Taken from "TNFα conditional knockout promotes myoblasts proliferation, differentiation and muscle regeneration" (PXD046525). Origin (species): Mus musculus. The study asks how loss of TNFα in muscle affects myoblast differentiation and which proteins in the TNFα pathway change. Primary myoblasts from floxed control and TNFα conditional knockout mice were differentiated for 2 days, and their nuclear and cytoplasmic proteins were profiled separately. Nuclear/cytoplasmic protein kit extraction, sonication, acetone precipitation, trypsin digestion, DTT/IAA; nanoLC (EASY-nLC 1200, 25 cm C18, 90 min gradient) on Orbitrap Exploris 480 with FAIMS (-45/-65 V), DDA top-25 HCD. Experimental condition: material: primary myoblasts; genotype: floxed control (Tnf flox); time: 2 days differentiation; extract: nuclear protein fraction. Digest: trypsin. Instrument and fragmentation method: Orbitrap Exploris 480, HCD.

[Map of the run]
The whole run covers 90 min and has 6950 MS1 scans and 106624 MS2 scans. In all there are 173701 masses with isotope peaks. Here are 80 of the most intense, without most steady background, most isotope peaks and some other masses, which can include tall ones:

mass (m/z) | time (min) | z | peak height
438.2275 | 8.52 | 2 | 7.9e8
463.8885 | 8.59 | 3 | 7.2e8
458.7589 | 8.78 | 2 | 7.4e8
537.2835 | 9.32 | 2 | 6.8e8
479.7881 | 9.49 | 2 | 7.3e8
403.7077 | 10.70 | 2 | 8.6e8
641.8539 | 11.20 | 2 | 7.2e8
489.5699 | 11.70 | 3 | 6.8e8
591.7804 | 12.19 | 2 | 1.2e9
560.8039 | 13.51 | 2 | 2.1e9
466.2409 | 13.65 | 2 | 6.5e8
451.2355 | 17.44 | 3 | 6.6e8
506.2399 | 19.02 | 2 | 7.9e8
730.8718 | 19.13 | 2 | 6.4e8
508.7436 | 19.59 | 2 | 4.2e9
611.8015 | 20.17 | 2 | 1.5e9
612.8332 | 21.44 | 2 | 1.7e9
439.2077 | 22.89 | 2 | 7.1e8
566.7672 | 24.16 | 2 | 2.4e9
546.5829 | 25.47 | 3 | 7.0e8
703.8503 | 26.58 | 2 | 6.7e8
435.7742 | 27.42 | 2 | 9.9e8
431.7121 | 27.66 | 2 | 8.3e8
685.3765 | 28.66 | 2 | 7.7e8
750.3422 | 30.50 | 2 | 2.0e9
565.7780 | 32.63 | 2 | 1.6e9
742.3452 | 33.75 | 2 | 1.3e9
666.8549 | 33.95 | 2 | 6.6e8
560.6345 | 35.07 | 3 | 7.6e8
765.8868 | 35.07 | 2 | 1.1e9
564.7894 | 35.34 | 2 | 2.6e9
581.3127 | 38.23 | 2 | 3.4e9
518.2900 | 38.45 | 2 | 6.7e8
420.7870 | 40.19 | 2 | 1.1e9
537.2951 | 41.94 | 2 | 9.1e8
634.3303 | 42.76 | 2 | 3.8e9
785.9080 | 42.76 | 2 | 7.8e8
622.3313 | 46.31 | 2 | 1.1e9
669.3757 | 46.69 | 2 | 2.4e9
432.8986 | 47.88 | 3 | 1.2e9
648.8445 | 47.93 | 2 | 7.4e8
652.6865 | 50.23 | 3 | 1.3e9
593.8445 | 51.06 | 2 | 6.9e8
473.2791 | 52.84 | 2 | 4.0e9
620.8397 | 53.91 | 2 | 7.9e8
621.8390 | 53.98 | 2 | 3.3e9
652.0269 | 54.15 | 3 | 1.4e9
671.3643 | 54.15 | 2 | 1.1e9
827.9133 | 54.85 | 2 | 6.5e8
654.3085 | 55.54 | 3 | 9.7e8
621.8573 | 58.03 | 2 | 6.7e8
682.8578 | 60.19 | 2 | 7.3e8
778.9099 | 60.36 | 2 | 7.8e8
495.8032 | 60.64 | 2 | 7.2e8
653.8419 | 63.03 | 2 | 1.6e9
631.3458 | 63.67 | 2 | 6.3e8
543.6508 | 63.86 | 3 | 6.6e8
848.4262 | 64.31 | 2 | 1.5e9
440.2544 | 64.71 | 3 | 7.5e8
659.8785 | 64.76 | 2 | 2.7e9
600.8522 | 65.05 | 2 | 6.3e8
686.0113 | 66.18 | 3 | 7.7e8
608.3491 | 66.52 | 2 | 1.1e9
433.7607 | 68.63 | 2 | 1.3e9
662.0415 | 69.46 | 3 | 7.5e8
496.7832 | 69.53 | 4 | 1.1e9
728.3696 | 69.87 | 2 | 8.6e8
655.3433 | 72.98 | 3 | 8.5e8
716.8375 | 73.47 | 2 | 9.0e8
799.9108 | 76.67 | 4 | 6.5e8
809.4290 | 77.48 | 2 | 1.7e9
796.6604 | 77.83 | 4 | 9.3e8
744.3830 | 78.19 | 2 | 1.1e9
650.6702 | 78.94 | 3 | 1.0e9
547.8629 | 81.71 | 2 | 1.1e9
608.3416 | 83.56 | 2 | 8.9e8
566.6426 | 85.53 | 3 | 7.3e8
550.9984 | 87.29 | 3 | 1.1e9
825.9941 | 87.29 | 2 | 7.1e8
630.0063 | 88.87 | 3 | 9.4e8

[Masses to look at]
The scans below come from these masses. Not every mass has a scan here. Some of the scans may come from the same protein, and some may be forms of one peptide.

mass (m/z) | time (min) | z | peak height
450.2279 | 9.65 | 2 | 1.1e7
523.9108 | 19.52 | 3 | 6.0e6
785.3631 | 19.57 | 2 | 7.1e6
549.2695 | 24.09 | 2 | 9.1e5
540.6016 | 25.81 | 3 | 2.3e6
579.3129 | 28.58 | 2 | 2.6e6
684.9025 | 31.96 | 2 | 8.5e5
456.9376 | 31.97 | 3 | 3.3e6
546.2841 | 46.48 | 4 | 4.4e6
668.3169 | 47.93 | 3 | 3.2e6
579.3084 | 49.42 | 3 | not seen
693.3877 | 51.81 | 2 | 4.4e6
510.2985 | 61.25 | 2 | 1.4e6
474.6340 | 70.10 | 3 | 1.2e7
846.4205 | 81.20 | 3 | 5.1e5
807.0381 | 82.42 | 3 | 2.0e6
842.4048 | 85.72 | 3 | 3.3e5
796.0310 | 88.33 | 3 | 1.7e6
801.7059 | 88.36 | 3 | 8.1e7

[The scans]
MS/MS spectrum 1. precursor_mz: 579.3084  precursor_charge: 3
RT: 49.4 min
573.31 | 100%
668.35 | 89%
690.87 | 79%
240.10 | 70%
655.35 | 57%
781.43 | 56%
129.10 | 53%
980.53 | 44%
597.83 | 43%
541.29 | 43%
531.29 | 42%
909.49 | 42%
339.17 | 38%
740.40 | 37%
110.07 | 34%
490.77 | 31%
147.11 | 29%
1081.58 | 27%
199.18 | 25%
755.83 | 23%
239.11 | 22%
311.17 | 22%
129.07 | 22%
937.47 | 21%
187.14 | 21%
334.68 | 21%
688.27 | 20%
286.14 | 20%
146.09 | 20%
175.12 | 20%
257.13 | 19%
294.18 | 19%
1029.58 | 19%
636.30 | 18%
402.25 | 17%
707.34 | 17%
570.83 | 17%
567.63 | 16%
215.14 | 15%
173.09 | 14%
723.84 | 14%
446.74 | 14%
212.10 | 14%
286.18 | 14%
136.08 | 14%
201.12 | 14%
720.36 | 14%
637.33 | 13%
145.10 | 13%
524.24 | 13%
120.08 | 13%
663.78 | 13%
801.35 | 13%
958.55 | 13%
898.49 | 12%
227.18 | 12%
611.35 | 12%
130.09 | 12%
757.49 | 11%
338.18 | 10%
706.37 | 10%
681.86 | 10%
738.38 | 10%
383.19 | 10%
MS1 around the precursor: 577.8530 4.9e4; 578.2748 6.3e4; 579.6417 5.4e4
Best candidate: QQVADLTAQLHELNR
Estimated confidence: very strong, 99%
Ion assignments:
110.07 imm(H)
145.10 int TA-CO
173.09 int TA
175.12 y1
187.14 int LT-CO
215.14 int LT
239.11 b2-H2O
240.10 b2-NH3
257.13 b2
286.14 int VAD
286.18 int LTA
334.68 y5++
338.18 b3-H2O
339.17 b3-NH3
402.25 y3
446.74 y7-NH3++
490.77 y8++
524.24 b5-H2O
531.29 y4
541.29 y9++
573.31 precursor-H2O+++
597.83 y10++
637.33 b6-H2O
668.35 y5
681.86 y12-H2O++
690.87 y12++
738.38 b7-H2O
740.40 y13++
781.43 y6
909.49 y7
937.47 b9-H2O
980.53 y8
1081.58 y9

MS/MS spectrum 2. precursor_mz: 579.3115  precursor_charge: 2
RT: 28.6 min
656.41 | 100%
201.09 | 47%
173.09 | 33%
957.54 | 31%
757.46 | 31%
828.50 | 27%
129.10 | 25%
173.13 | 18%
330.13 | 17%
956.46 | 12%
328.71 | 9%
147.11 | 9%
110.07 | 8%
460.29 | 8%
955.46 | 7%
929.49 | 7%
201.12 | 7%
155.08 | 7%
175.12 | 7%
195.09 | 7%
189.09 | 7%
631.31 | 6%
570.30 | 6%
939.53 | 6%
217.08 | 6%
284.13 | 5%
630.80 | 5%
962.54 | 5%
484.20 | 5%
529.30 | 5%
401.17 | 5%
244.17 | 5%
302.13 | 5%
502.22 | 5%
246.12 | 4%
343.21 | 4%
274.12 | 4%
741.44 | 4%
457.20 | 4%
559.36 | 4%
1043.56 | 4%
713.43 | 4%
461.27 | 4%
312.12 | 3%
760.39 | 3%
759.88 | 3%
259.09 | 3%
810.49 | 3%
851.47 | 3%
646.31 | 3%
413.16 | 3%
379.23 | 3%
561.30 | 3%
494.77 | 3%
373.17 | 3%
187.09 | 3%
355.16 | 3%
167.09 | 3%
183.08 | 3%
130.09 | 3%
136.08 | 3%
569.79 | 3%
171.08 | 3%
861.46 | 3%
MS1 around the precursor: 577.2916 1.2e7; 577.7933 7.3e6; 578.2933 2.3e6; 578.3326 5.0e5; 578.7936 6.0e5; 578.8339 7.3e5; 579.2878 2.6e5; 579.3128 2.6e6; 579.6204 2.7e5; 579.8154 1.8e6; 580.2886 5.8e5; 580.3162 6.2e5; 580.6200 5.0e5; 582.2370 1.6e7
Best candidate: AEEATPVTALR
Estimated confidence: very strong, 99%
Ion assignments:
173.09 a2
173.13 int VT-CO
175.12 y1
183.08 b2-H2O
201.09 b2
201.12 int VT
259.09 int EE
302.13 a3
312.12 b3-H2O
328.71 y6++
330.13 b3
373.17 a4
379.23 y7++
401.17 b4
460.29 y4
484.20 b5-H2O
502.22 b5
559.36 y5
570.30 precursor-H2O++
656.41 y6
757.46 y7
810.49 y8-H2O
828.50 y8
939.53 y9-H2O
957.54 y9

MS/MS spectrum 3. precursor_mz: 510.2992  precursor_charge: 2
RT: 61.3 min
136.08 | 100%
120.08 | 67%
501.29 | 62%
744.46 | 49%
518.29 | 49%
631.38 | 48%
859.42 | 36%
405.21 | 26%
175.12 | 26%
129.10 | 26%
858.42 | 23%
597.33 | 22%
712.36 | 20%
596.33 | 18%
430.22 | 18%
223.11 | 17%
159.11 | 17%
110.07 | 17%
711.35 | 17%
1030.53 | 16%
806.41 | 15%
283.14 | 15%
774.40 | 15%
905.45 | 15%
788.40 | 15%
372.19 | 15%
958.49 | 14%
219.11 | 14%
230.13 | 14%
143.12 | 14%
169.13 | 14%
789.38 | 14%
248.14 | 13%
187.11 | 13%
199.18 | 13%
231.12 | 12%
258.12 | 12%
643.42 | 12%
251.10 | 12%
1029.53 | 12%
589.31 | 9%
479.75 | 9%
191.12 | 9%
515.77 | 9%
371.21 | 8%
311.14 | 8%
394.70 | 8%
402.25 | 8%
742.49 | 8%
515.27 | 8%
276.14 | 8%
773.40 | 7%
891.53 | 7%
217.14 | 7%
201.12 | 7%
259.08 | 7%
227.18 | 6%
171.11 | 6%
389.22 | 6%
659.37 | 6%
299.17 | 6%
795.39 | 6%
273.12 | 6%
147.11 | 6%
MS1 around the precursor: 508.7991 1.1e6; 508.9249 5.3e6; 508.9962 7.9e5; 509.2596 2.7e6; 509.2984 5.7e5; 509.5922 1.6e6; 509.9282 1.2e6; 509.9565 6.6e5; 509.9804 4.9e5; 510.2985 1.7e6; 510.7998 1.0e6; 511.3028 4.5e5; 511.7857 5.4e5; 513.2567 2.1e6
Best candidate: QFLLLTER
Estimated confidence: very strong, 99%
Ion assignments:
120.08 imm(F)
175.12 y1
248.14 a2
258.12 b2-H2O
276.14 b2
371.21 b3-H2O
372.19 b3-NH3
389.22 b3
405.21 y3
501.29 precursor-H2O++
518.29 y4
631.38 y5
744.46 y6
891.53 y7

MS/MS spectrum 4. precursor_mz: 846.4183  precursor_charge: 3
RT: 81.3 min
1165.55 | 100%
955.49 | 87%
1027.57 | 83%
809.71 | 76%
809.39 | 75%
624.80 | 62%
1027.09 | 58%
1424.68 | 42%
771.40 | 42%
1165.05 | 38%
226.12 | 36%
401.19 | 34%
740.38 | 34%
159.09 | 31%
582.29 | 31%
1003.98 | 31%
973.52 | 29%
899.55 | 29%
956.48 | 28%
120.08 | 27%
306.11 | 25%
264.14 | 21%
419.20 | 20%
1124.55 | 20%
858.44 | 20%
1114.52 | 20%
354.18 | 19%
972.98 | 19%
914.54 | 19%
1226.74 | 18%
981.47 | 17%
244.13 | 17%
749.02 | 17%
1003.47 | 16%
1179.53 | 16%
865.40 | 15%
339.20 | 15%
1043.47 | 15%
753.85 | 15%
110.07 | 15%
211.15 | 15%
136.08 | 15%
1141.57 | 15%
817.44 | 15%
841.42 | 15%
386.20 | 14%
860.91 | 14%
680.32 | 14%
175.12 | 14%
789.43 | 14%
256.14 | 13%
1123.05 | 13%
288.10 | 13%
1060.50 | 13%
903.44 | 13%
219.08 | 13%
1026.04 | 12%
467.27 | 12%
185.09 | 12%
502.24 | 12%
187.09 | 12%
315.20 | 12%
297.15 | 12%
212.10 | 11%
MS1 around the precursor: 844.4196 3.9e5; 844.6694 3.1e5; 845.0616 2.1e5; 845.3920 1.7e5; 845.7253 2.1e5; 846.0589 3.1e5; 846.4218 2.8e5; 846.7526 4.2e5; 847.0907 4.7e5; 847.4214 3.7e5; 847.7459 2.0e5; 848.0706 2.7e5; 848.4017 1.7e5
Best candidate: SMSLIPTSPQAPGEWPSPEELGAR
Estimated confidence: strong, 90%
Ion assignments:
159.09 imm(W)
175.12 y1
219.08 b2
226.12 int APG
288.10 b3-H2O
306.11 b3
354.18 int QAPG
386.20 y7++
401.19 b4-H2O
419.20 b4
582.29 int PTSPQA
771.40 y7
841.42 y8-NH3
858.44 y8
860.91 y16++
955.49 y9
1003.47 y19++
1003.98 y19++ M+1
1124.55 y10-NH3
1141.57 y10
1424.68 y13

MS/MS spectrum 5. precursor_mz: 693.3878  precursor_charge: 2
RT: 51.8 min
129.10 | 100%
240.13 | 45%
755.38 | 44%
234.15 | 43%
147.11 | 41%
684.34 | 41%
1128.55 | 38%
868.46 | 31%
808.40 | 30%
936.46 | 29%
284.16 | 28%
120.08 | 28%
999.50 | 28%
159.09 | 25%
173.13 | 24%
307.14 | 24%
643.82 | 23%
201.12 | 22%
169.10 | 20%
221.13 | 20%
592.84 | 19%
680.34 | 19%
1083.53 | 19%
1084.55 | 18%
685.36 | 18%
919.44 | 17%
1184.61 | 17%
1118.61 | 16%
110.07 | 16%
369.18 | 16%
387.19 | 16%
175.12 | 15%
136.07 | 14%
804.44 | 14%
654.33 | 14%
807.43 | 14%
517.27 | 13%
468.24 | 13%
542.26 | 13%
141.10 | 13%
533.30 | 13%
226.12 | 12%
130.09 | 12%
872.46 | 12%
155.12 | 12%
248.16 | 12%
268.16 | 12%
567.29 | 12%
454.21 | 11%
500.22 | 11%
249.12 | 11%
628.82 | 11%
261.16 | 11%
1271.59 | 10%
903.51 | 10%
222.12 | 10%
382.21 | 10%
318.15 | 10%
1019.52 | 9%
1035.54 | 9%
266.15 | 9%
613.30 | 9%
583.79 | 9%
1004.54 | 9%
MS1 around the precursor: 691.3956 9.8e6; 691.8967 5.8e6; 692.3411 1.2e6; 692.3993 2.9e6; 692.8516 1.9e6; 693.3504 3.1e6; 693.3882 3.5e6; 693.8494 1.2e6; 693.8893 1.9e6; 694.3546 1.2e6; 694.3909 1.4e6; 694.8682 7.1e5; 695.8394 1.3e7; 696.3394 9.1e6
Best candidate: no peptide assigned

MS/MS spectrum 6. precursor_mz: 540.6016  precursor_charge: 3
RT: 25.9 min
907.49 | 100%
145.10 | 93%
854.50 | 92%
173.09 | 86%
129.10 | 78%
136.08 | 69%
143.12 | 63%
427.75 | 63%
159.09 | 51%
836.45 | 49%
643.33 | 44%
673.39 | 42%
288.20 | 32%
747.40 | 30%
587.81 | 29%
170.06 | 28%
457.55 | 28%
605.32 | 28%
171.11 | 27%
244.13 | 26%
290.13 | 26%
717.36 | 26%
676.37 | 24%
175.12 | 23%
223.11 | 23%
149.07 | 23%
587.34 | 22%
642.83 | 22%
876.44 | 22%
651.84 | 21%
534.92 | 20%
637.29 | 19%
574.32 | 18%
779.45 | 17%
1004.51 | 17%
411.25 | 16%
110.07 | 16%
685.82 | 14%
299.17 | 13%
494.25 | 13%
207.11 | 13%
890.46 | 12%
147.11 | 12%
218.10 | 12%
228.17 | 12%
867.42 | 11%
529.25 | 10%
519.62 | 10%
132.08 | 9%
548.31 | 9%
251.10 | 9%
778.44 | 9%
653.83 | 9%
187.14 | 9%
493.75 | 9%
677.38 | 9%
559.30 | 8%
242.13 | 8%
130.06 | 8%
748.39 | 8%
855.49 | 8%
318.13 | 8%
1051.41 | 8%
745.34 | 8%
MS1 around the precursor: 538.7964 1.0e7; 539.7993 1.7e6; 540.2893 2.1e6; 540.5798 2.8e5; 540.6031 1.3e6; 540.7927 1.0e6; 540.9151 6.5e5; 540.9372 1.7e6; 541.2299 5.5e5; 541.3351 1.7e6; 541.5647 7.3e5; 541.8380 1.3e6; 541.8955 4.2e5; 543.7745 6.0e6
Best candidate: WMQGLQEAAGHHVR
Estimated confidence: very strong, 99%
Ion assignments:
110.07 imm(H)
159.09 imm(W)
175.12 y1
290.13 a2
299.17 int QGL
318.13 b2
411.25 y3
493.75 y9-H2O++
494.25 y9-NH3++
534.92 precursor-NH3+++
548.31 y4
559.30 y10++
587.81 y11++
605.32 y5
642.83 y12-H2O++
643.33 y12-NH3++
651.84 y12++
676.37 y6
717.36 y13++
747.40 y7
876.44 y8
1004.51 y9
Another precursor seems to contribute: TAAYVNAIEK, 2+, precursor 540.29. Ions: y1 147.11, b2 173.09, b3 244.13, y5 574.32, y6 673.39, y7 836.45, y8 907.49

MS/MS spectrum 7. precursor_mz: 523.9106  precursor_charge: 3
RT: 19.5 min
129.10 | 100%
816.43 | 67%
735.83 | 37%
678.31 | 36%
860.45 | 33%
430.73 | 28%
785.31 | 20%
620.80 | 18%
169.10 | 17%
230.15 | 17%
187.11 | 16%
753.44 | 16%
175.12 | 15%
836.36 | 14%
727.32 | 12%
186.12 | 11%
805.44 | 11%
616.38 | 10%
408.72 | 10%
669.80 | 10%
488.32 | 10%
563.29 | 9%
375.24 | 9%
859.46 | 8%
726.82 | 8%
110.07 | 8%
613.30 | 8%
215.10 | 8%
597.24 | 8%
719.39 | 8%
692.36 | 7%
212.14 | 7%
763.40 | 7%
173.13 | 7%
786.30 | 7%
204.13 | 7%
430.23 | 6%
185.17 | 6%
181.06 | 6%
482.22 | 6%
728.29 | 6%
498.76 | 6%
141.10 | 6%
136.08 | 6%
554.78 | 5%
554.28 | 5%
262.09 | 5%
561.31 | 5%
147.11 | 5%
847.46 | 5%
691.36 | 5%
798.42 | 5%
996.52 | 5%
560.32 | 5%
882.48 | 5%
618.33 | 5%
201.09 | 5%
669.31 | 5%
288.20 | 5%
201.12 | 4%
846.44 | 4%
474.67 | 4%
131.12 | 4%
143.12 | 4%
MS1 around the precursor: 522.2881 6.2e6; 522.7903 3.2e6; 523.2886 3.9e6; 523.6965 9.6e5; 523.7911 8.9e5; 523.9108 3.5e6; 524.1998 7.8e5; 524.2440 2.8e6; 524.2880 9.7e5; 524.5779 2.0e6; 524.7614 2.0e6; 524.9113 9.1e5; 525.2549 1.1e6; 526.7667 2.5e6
Best candidate: EEADHQVDVSDGIR
Estimated confidence: strong, 90%
Ion assignments:
110.07 imm(H)
175.12 y1
288.20 y2
430.73 y8++
554.28 y10-H2O++
554.78 y10-NH3++
563.29 y10++
620.80 y11++
860.45 y8

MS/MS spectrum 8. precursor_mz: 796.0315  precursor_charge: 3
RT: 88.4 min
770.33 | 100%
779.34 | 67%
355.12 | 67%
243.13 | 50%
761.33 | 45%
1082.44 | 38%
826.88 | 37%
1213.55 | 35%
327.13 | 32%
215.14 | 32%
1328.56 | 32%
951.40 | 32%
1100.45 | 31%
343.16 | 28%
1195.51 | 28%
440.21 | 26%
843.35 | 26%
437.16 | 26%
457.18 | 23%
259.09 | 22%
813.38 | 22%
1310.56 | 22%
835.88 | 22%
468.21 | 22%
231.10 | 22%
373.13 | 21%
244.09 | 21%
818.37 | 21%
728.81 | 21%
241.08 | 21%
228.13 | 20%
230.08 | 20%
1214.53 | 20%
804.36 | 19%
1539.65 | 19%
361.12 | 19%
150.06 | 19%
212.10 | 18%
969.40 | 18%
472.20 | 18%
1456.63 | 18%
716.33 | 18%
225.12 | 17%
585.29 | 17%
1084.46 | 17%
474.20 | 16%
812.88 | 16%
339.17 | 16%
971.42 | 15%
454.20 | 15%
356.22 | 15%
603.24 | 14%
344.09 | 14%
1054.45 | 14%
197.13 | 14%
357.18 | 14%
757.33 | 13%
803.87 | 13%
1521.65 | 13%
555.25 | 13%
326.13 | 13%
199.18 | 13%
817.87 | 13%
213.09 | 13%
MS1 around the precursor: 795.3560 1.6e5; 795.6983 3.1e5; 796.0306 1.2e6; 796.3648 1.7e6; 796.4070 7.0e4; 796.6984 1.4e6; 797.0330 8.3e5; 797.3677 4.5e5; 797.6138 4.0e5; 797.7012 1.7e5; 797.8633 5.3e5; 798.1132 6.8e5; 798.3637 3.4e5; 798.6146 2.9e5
Best candidate: EENLSMHQMLDQTLLELNN(-nh3)M
Estimated confidence: very weak, 35%
Not ruled out: EENLSMHQMLDQTLLELN(-nh3)NM [very weak, 35%]
Ion assignments for the first candidate:
150.06 y1
197.13 int TL-H2O
215.14 int TL
225.12 int LE-H2O
228.13 int NL
231.10 a2
241.08 b2-H2O
243.13 int LE
244.09 int EN
259.09 b2
339.17 int ENL-H2O
344.09 y3-NH3
355.12 b3-H2O
356.22 int LLE
357.18 int ENL
361.12 y3
373.13 b3
454.20 int ELNN(-nh3)
457.18 y4-NH3
468.21 b4-H2O
474.20 y4
555.25 b5-H2O
603.24 y5
716.33 y6
728.81 b12++
770.33 b13-H2O++
779.34 b13++
826.88 b14-H2O++
835.88 b14++
951.40 b8-H2O
969.40 b8
1082.44 b9-H2O
1100.45 b9
1195.51 b10-H2O
1213.55 b10
1310.56 b11-H2O
1328.56 b11
1456.63 b12
1539.65 b13-H2O

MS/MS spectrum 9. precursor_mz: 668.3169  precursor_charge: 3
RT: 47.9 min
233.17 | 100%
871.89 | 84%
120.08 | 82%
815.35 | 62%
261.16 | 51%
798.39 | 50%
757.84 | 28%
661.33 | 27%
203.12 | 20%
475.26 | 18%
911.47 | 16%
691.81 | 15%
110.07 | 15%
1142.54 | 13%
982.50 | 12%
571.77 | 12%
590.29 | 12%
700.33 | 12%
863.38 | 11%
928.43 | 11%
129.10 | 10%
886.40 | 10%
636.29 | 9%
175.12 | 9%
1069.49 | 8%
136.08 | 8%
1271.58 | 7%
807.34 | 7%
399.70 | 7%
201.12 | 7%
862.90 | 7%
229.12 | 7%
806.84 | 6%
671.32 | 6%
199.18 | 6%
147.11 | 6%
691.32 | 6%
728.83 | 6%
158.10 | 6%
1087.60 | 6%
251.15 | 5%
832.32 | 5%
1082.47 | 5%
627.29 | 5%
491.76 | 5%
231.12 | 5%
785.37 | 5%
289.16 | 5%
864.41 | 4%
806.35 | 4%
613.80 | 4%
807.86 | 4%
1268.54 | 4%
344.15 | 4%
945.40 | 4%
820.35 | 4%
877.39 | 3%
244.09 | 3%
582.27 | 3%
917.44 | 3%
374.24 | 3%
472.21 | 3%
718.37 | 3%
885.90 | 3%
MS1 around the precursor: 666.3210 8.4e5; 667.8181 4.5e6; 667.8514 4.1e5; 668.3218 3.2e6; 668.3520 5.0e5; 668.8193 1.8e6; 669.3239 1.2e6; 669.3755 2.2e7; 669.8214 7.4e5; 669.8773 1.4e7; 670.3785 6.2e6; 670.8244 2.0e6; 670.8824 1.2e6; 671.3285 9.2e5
Best candidate: FLLDDQEC(cam)AIHADSVNR
Estimated confidence: very strong, 99%
Ion assignments:
110.07 imm(H)
120.08 imm(F)
175.12 y1
201.12 int LD-CO
229.12 int LD
233.17 a2
244.09 int DQ
251.15 int IH
261.16 b2
289.16 y2
344.15 int LDD
374.24 b3
399.70 y7++
475.26 y4
491.76 y9++
571.77 y10++
590.29 y5
627.29 y11-H2O++
636.29 y11++
661.33 y6
691.32 y12-H2O++
691.81 y12-NH3++
700.33 y12++
757.84 y13++
798.39 y7
806.35 y14-H2O++
806.84 y14-NH3++
807.34 y14-NH3++ M+1
815.35 y14++
863.38 y15-NH3++
871.89 y15++
911.47 y8
928.43 y16++
982.50 y9
1142.54 y10
1271.58 y11

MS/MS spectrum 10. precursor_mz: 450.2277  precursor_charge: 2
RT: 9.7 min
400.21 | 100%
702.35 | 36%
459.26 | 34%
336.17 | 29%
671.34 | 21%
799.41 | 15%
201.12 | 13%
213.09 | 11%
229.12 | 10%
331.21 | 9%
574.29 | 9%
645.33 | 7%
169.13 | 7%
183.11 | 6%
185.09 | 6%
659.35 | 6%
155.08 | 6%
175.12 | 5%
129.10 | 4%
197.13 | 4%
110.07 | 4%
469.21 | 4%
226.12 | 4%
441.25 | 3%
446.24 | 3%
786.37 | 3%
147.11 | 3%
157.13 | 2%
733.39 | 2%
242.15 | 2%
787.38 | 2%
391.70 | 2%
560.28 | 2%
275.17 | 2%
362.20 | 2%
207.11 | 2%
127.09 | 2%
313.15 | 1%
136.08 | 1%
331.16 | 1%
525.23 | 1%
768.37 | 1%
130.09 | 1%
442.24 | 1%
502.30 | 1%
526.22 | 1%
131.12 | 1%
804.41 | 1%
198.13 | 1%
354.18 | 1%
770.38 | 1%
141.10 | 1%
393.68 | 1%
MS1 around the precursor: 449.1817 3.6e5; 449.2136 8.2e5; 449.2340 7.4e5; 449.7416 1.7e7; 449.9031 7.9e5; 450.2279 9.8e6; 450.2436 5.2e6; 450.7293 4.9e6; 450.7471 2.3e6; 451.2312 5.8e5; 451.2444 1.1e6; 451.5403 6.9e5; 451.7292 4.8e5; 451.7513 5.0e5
Best candidate: LDPDPSQK
Estimated confidence: very strong, 99%
Ion assignments:
129.10 y1-H2O
130.09 y1-NH3
147.11 y1
201.12 a2
229.12 b2
275.17 y2
313.15 int PSQ
336.17 y6++
362.20 y3
393.68 y7++
441.25 y4-H2O
459.26 y4
525.23 int PDPSQ
574.29 y5
671.34 y6
786.37 y7
Another precursor seems to contribute: VPGAQDGVR, 2+, precursor 449.74. Ions: y1 175.12, b2 197.13, y3 331.21, y4 446.24, y6 645.33, y7 702.35, y8 799.41

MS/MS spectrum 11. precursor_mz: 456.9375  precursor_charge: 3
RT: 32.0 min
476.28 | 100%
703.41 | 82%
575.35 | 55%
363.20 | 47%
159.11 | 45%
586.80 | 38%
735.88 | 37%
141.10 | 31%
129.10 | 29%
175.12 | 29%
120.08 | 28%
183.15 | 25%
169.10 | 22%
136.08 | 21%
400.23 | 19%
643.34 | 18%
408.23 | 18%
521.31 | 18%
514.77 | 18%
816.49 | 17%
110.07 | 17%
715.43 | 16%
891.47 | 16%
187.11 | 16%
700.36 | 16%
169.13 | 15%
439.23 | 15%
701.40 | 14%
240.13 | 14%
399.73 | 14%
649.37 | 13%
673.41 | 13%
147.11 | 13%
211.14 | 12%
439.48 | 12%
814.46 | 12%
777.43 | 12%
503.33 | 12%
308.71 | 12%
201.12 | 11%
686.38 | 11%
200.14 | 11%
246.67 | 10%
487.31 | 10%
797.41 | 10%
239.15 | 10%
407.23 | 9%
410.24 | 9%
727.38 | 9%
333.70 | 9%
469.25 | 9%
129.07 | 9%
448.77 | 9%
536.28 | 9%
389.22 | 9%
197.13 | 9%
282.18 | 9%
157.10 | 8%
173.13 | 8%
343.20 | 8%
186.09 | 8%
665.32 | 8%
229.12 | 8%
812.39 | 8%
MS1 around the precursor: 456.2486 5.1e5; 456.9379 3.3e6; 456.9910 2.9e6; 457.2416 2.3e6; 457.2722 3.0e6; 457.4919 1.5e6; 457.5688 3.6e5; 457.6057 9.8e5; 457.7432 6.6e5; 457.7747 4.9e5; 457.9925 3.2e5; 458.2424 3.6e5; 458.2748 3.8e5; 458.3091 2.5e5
Best candidate: QKPALQQVLSTR
Estimated confidence: strong, 90%
Ion assignments:
120.08 b2-H2O++
169.10 b3-NH3++
173.13 int LS-CO
175.12 y1
201.12 int LS
239.15 b2-H2O
240.13 b2-NH3
282.18 int PAL
333.70 b6++
343.20 y6-H2O++
363.20 y3
389.22 b7-NH3++
408.23 b4-NH3
410.24 int PALQ
476.28 y4
521.31 b5-NH3
575.35 y5
649.37 b6-NH3
686.38 y6-NH3
703.41 y6
777.43 b7-NH3

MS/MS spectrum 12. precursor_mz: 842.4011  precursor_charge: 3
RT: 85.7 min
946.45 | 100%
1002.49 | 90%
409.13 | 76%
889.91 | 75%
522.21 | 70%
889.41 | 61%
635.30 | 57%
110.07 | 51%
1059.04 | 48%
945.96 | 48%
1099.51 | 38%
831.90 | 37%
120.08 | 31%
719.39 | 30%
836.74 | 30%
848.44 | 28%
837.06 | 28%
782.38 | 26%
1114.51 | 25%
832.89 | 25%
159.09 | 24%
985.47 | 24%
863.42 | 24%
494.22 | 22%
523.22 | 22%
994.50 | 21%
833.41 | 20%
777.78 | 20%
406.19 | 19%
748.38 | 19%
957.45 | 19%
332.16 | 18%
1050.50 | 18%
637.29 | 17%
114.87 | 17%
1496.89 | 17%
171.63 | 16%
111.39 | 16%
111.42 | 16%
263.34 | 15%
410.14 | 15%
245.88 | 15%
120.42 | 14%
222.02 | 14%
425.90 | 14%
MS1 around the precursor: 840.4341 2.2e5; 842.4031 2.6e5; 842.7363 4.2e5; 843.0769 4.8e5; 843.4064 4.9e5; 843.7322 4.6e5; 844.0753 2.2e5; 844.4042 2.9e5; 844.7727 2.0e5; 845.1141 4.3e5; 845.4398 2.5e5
Best candidate: (pyro)-QC(cam)HLLLDVFNSTEHELTVC(cam)AR
Estimated confidence: very strong, 99%
Ion assignments:
110.07 imm(H)
120.08 imm(F)
406.19 y3
409.13 b3
494.22 a4
522.21 b4
635.30 b5
719.39 y6
748.38 b6
782.38 y13++
831.90 y14++
836.74 precursor-NH3+++
848.44 y7
863.42 b7
889.41 y15++
889.91 y15++ M+1
945.96 y16++
946.45 y16++ M+1
985.47 y8
1002.49 y17++
1059.04 y18++

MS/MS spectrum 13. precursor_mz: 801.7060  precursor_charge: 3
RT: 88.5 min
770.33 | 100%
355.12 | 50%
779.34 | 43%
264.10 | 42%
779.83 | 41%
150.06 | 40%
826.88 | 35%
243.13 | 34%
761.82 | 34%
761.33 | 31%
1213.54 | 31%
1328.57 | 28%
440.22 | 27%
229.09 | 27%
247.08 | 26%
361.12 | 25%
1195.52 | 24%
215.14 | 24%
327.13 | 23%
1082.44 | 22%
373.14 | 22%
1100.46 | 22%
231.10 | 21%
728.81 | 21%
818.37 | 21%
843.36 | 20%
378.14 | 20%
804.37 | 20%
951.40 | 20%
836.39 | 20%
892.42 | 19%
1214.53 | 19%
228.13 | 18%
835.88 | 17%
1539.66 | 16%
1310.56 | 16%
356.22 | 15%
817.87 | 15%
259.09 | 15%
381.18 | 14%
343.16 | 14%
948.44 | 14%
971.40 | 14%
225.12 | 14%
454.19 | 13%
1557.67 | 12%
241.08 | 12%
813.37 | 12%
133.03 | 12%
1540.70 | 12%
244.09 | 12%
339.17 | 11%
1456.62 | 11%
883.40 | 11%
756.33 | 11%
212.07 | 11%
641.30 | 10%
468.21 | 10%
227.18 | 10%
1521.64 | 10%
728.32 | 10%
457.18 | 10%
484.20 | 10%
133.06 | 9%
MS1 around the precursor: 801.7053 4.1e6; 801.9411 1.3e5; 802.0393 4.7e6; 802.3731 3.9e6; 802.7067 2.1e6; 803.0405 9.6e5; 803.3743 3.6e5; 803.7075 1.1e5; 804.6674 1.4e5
Best candidate: EENLSMHQMLDQTLLELNNM
Estimated confidence: very strong, 99%
Ion assignments:
150.06 y1
215.14 int TL
225.12 int LE-H2O
227.18 int LL
228.13 int NL
229.09 int NN
231.10 a2
241.08 b2-H2O
243.13 int LE
244.09 int EN
247.08 y2-NH3
259.09 b2
264.10 y2
355.12 b3-H2O
356.22 int LLE
361.12 y3-NH3
373.14 b3
378.14 y3
468.21 b4-H2O
484.20 int SMHQ
728.81 b12++
770.33 b13-H2O++
779.34 b13++
826.88 b14-H2O++
835.88 b14++
836.39 b14++ M+1
892.42 b15++
948.44 b16-NH3++
951.40 b8-H2O
1082.44 b9-H2O
1100.46 b9
1195.52 b10-H2O
1213.54 b10
1310.56 b11-H2O
1328.57 b11
1456.62 b12
1539.66 b13-H2O
1557.67 b13

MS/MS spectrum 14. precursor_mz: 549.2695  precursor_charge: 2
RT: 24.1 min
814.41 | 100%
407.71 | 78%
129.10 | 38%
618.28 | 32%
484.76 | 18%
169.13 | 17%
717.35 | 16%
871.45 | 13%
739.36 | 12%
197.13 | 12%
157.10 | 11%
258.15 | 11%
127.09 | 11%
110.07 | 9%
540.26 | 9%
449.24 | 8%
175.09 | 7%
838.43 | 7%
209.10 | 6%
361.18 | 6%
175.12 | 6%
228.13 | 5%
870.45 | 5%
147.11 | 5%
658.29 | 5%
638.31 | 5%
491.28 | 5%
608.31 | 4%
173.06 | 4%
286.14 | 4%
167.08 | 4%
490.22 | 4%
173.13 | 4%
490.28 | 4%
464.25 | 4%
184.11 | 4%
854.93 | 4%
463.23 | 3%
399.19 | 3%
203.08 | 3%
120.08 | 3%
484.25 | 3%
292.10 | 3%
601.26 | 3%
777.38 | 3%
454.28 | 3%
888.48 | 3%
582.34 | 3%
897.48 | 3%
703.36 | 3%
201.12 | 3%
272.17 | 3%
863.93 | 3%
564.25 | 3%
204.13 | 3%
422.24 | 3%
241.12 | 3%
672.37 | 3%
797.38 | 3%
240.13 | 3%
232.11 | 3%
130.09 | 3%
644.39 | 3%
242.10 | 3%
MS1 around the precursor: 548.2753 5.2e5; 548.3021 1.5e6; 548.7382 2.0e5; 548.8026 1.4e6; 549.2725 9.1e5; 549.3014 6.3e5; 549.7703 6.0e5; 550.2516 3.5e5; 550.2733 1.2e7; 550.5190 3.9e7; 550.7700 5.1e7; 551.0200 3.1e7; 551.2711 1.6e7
Best candidate: GVFGEQFDAK
Estimated confidence: weak, 60%
Ion assignments:
120.08 imm(F)
129.10 a2
130.09 y1-NH3
147.11 y1
157.10 b2
201.12 y2-NH3
361.18 b4
490.22 b5
540.26 precursor-H2O++
601.26 b6-NH3
608.31 y5
618.28 b6

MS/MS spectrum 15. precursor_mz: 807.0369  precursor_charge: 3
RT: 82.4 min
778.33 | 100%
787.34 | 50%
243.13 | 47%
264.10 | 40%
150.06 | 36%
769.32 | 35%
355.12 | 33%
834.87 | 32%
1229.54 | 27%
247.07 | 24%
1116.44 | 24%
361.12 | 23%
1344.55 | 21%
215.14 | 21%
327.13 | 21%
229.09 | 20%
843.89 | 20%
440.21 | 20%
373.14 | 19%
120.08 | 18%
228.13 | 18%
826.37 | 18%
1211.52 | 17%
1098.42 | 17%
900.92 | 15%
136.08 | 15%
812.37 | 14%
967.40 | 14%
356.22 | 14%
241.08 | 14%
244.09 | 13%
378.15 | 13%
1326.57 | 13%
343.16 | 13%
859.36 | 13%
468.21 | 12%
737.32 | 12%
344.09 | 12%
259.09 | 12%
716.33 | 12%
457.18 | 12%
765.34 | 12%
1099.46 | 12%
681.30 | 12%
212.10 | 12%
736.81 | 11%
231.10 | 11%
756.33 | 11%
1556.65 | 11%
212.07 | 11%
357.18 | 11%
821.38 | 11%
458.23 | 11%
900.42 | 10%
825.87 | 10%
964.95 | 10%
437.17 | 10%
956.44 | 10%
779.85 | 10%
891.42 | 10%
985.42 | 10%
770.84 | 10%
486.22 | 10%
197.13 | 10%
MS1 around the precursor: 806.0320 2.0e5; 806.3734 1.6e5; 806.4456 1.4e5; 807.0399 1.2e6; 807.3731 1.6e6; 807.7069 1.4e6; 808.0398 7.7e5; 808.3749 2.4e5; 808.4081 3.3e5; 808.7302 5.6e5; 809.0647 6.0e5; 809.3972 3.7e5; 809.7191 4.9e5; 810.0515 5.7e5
Relative to scan 13, this peptide measures about 15.99 Da heavier. Recurring here: that scan's b2, b3, y1, y2 and y3. Moved by the same mass, divided by the ion's charge: that scan's b9 to 1116.44, b10 to 1229.54, b11 to 1344.55, b12++ to 736.81, b13++ to 787.34.
Best candidate: EENLSM(ox)HQMLDQTLLELNNM
Estimated confidence: very strong, 98%
Ion assignments:
150.06 y1
197.13 int TL-H2O
215.14 int TL
228.13 int NL
229.09 int NN
231.10 a2
241.08 b2-H2O
243.13 int LE
244.09 int EN
247.07 y2-NH3
259.09 b2
264.10 y2
355.12 b3-H2O
356.22 int LLE
357.18 int ENL
361.12 y3-NH3
373.14 b3
378.15 y3
458.23 a4
468.21 b4-H2O
486.22 b4
716.33 y6-NH3
736.81 b12++
737.32 b12++ M+1
778.33 b13-H2O++
787.34 b13++
834.87 b14-H2O++
843.89 b14++
891.42 b15-H2O++
900.42 b15++
900.92 b15++ M+1
956.44 b16-NH3++
964.95 b16++
967.40 b8-H2O
985.42 b8
1098.42 b9-H2O
1116.44 b9
1211.52 b10-H2O
1229.54 b10
1326.57 b11-H2O
1344.55 b11
1556.65 b13-NH3

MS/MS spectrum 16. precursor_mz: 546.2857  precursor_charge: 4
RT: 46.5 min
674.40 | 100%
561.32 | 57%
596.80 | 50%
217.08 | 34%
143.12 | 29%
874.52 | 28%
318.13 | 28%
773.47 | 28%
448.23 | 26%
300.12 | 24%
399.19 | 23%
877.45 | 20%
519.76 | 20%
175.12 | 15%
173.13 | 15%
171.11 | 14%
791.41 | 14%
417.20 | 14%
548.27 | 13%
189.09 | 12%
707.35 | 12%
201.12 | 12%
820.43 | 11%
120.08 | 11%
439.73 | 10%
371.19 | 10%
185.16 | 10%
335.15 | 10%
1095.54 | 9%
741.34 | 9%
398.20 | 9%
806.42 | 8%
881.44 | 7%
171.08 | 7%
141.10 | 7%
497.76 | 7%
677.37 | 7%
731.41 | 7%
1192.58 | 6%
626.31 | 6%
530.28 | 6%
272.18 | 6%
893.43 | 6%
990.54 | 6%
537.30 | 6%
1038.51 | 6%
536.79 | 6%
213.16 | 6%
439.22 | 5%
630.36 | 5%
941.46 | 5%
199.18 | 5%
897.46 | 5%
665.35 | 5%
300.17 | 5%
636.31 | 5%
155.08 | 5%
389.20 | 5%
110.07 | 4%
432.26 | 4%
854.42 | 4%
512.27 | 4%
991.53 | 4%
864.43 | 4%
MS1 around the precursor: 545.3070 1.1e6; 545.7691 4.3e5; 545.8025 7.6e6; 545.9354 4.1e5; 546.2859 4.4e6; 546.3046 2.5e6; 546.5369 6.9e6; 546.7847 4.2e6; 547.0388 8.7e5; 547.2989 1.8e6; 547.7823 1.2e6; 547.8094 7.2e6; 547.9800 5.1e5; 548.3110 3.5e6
Best candidate: AVAVHQAEALPGPSLDQWHR
Estimated confidence: very strong, 99%
Ion assignments:
110.07 imm(H)
143.12 a2
171.11 b2
175.12 y1
398.20 y10+++
519.76 y8++
548.27 y9++
596.80 y10++
626.31 y4
677.37 b7
741.34 y5
806.42 b8
854.42 y6
877.45 b9
941.46 y7
990.54 b10
1038.51 y8
1095.54 y9
1192.58 y10
Another precursor seems to contribute: TDTVIILC(cam)R, 2+, precursor 545.80. Ions: b2 217.08, b3 318.13, y2 335.15, b4 417.20, y3 448.23, b5 530.28, y4 561.32, y5 674.40, y6 773.47, y7 874.52

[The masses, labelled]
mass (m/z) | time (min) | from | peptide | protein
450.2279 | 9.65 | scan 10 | LDPDPSQK | Tcof1
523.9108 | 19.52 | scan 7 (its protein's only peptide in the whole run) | EEADHQVDVSDGIR | Mcf2l (rests on one peptide)
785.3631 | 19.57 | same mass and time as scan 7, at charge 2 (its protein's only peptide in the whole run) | EEADHQVDVSDGIR | Mcf2l (rests on one peptide)
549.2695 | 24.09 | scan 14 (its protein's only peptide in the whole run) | GVFGEQFDAK (uncertain) | Trerf1, if the peptide is right (rests on one peptide)
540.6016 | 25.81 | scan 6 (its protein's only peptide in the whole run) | WMQGLQEAAGHHVR | Mical2 (rests on one peptide)
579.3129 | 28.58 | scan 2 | AEEATPVTALR | Epb41l3
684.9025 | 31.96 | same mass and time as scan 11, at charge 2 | QKPALQQVLSTR | Med16
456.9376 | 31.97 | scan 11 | QKPALQQVLSTR | Med16
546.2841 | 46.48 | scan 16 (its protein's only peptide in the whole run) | AVAVHQAEALPGPSLDQWHR | Arl6ip4 (rests on one peptide)
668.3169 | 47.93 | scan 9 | FLLDDQEC(cam)AIHADSVNR | Cgnl1
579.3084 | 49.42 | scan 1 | QQVADLTAQLHELNR | Daam1
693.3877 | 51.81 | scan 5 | unassigned | -
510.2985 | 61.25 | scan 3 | QFLLLTER | Utp25
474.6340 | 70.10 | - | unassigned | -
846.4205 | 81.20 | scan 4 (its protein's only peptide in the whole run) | SMSLIPTSPQAPGEWPSPEELGAR | Samd4b (rests on one peptide)
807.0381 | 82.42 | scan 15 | EENLSM(ox)HQMLDQTLLELNNM | Tpm1
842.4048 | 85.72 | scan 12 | (pyro)-QC(cam)HLLLDVFNSTEHELTVC(cam)AR | Trappc9
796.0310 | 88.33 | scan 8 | EENLSMHQMLDQTLLELNN(-nh3)M (only a guess) | Tpm1, if the peptide is right
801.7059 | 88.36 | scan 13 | EENLSMHQMLDQTLLELNNM | Tpm1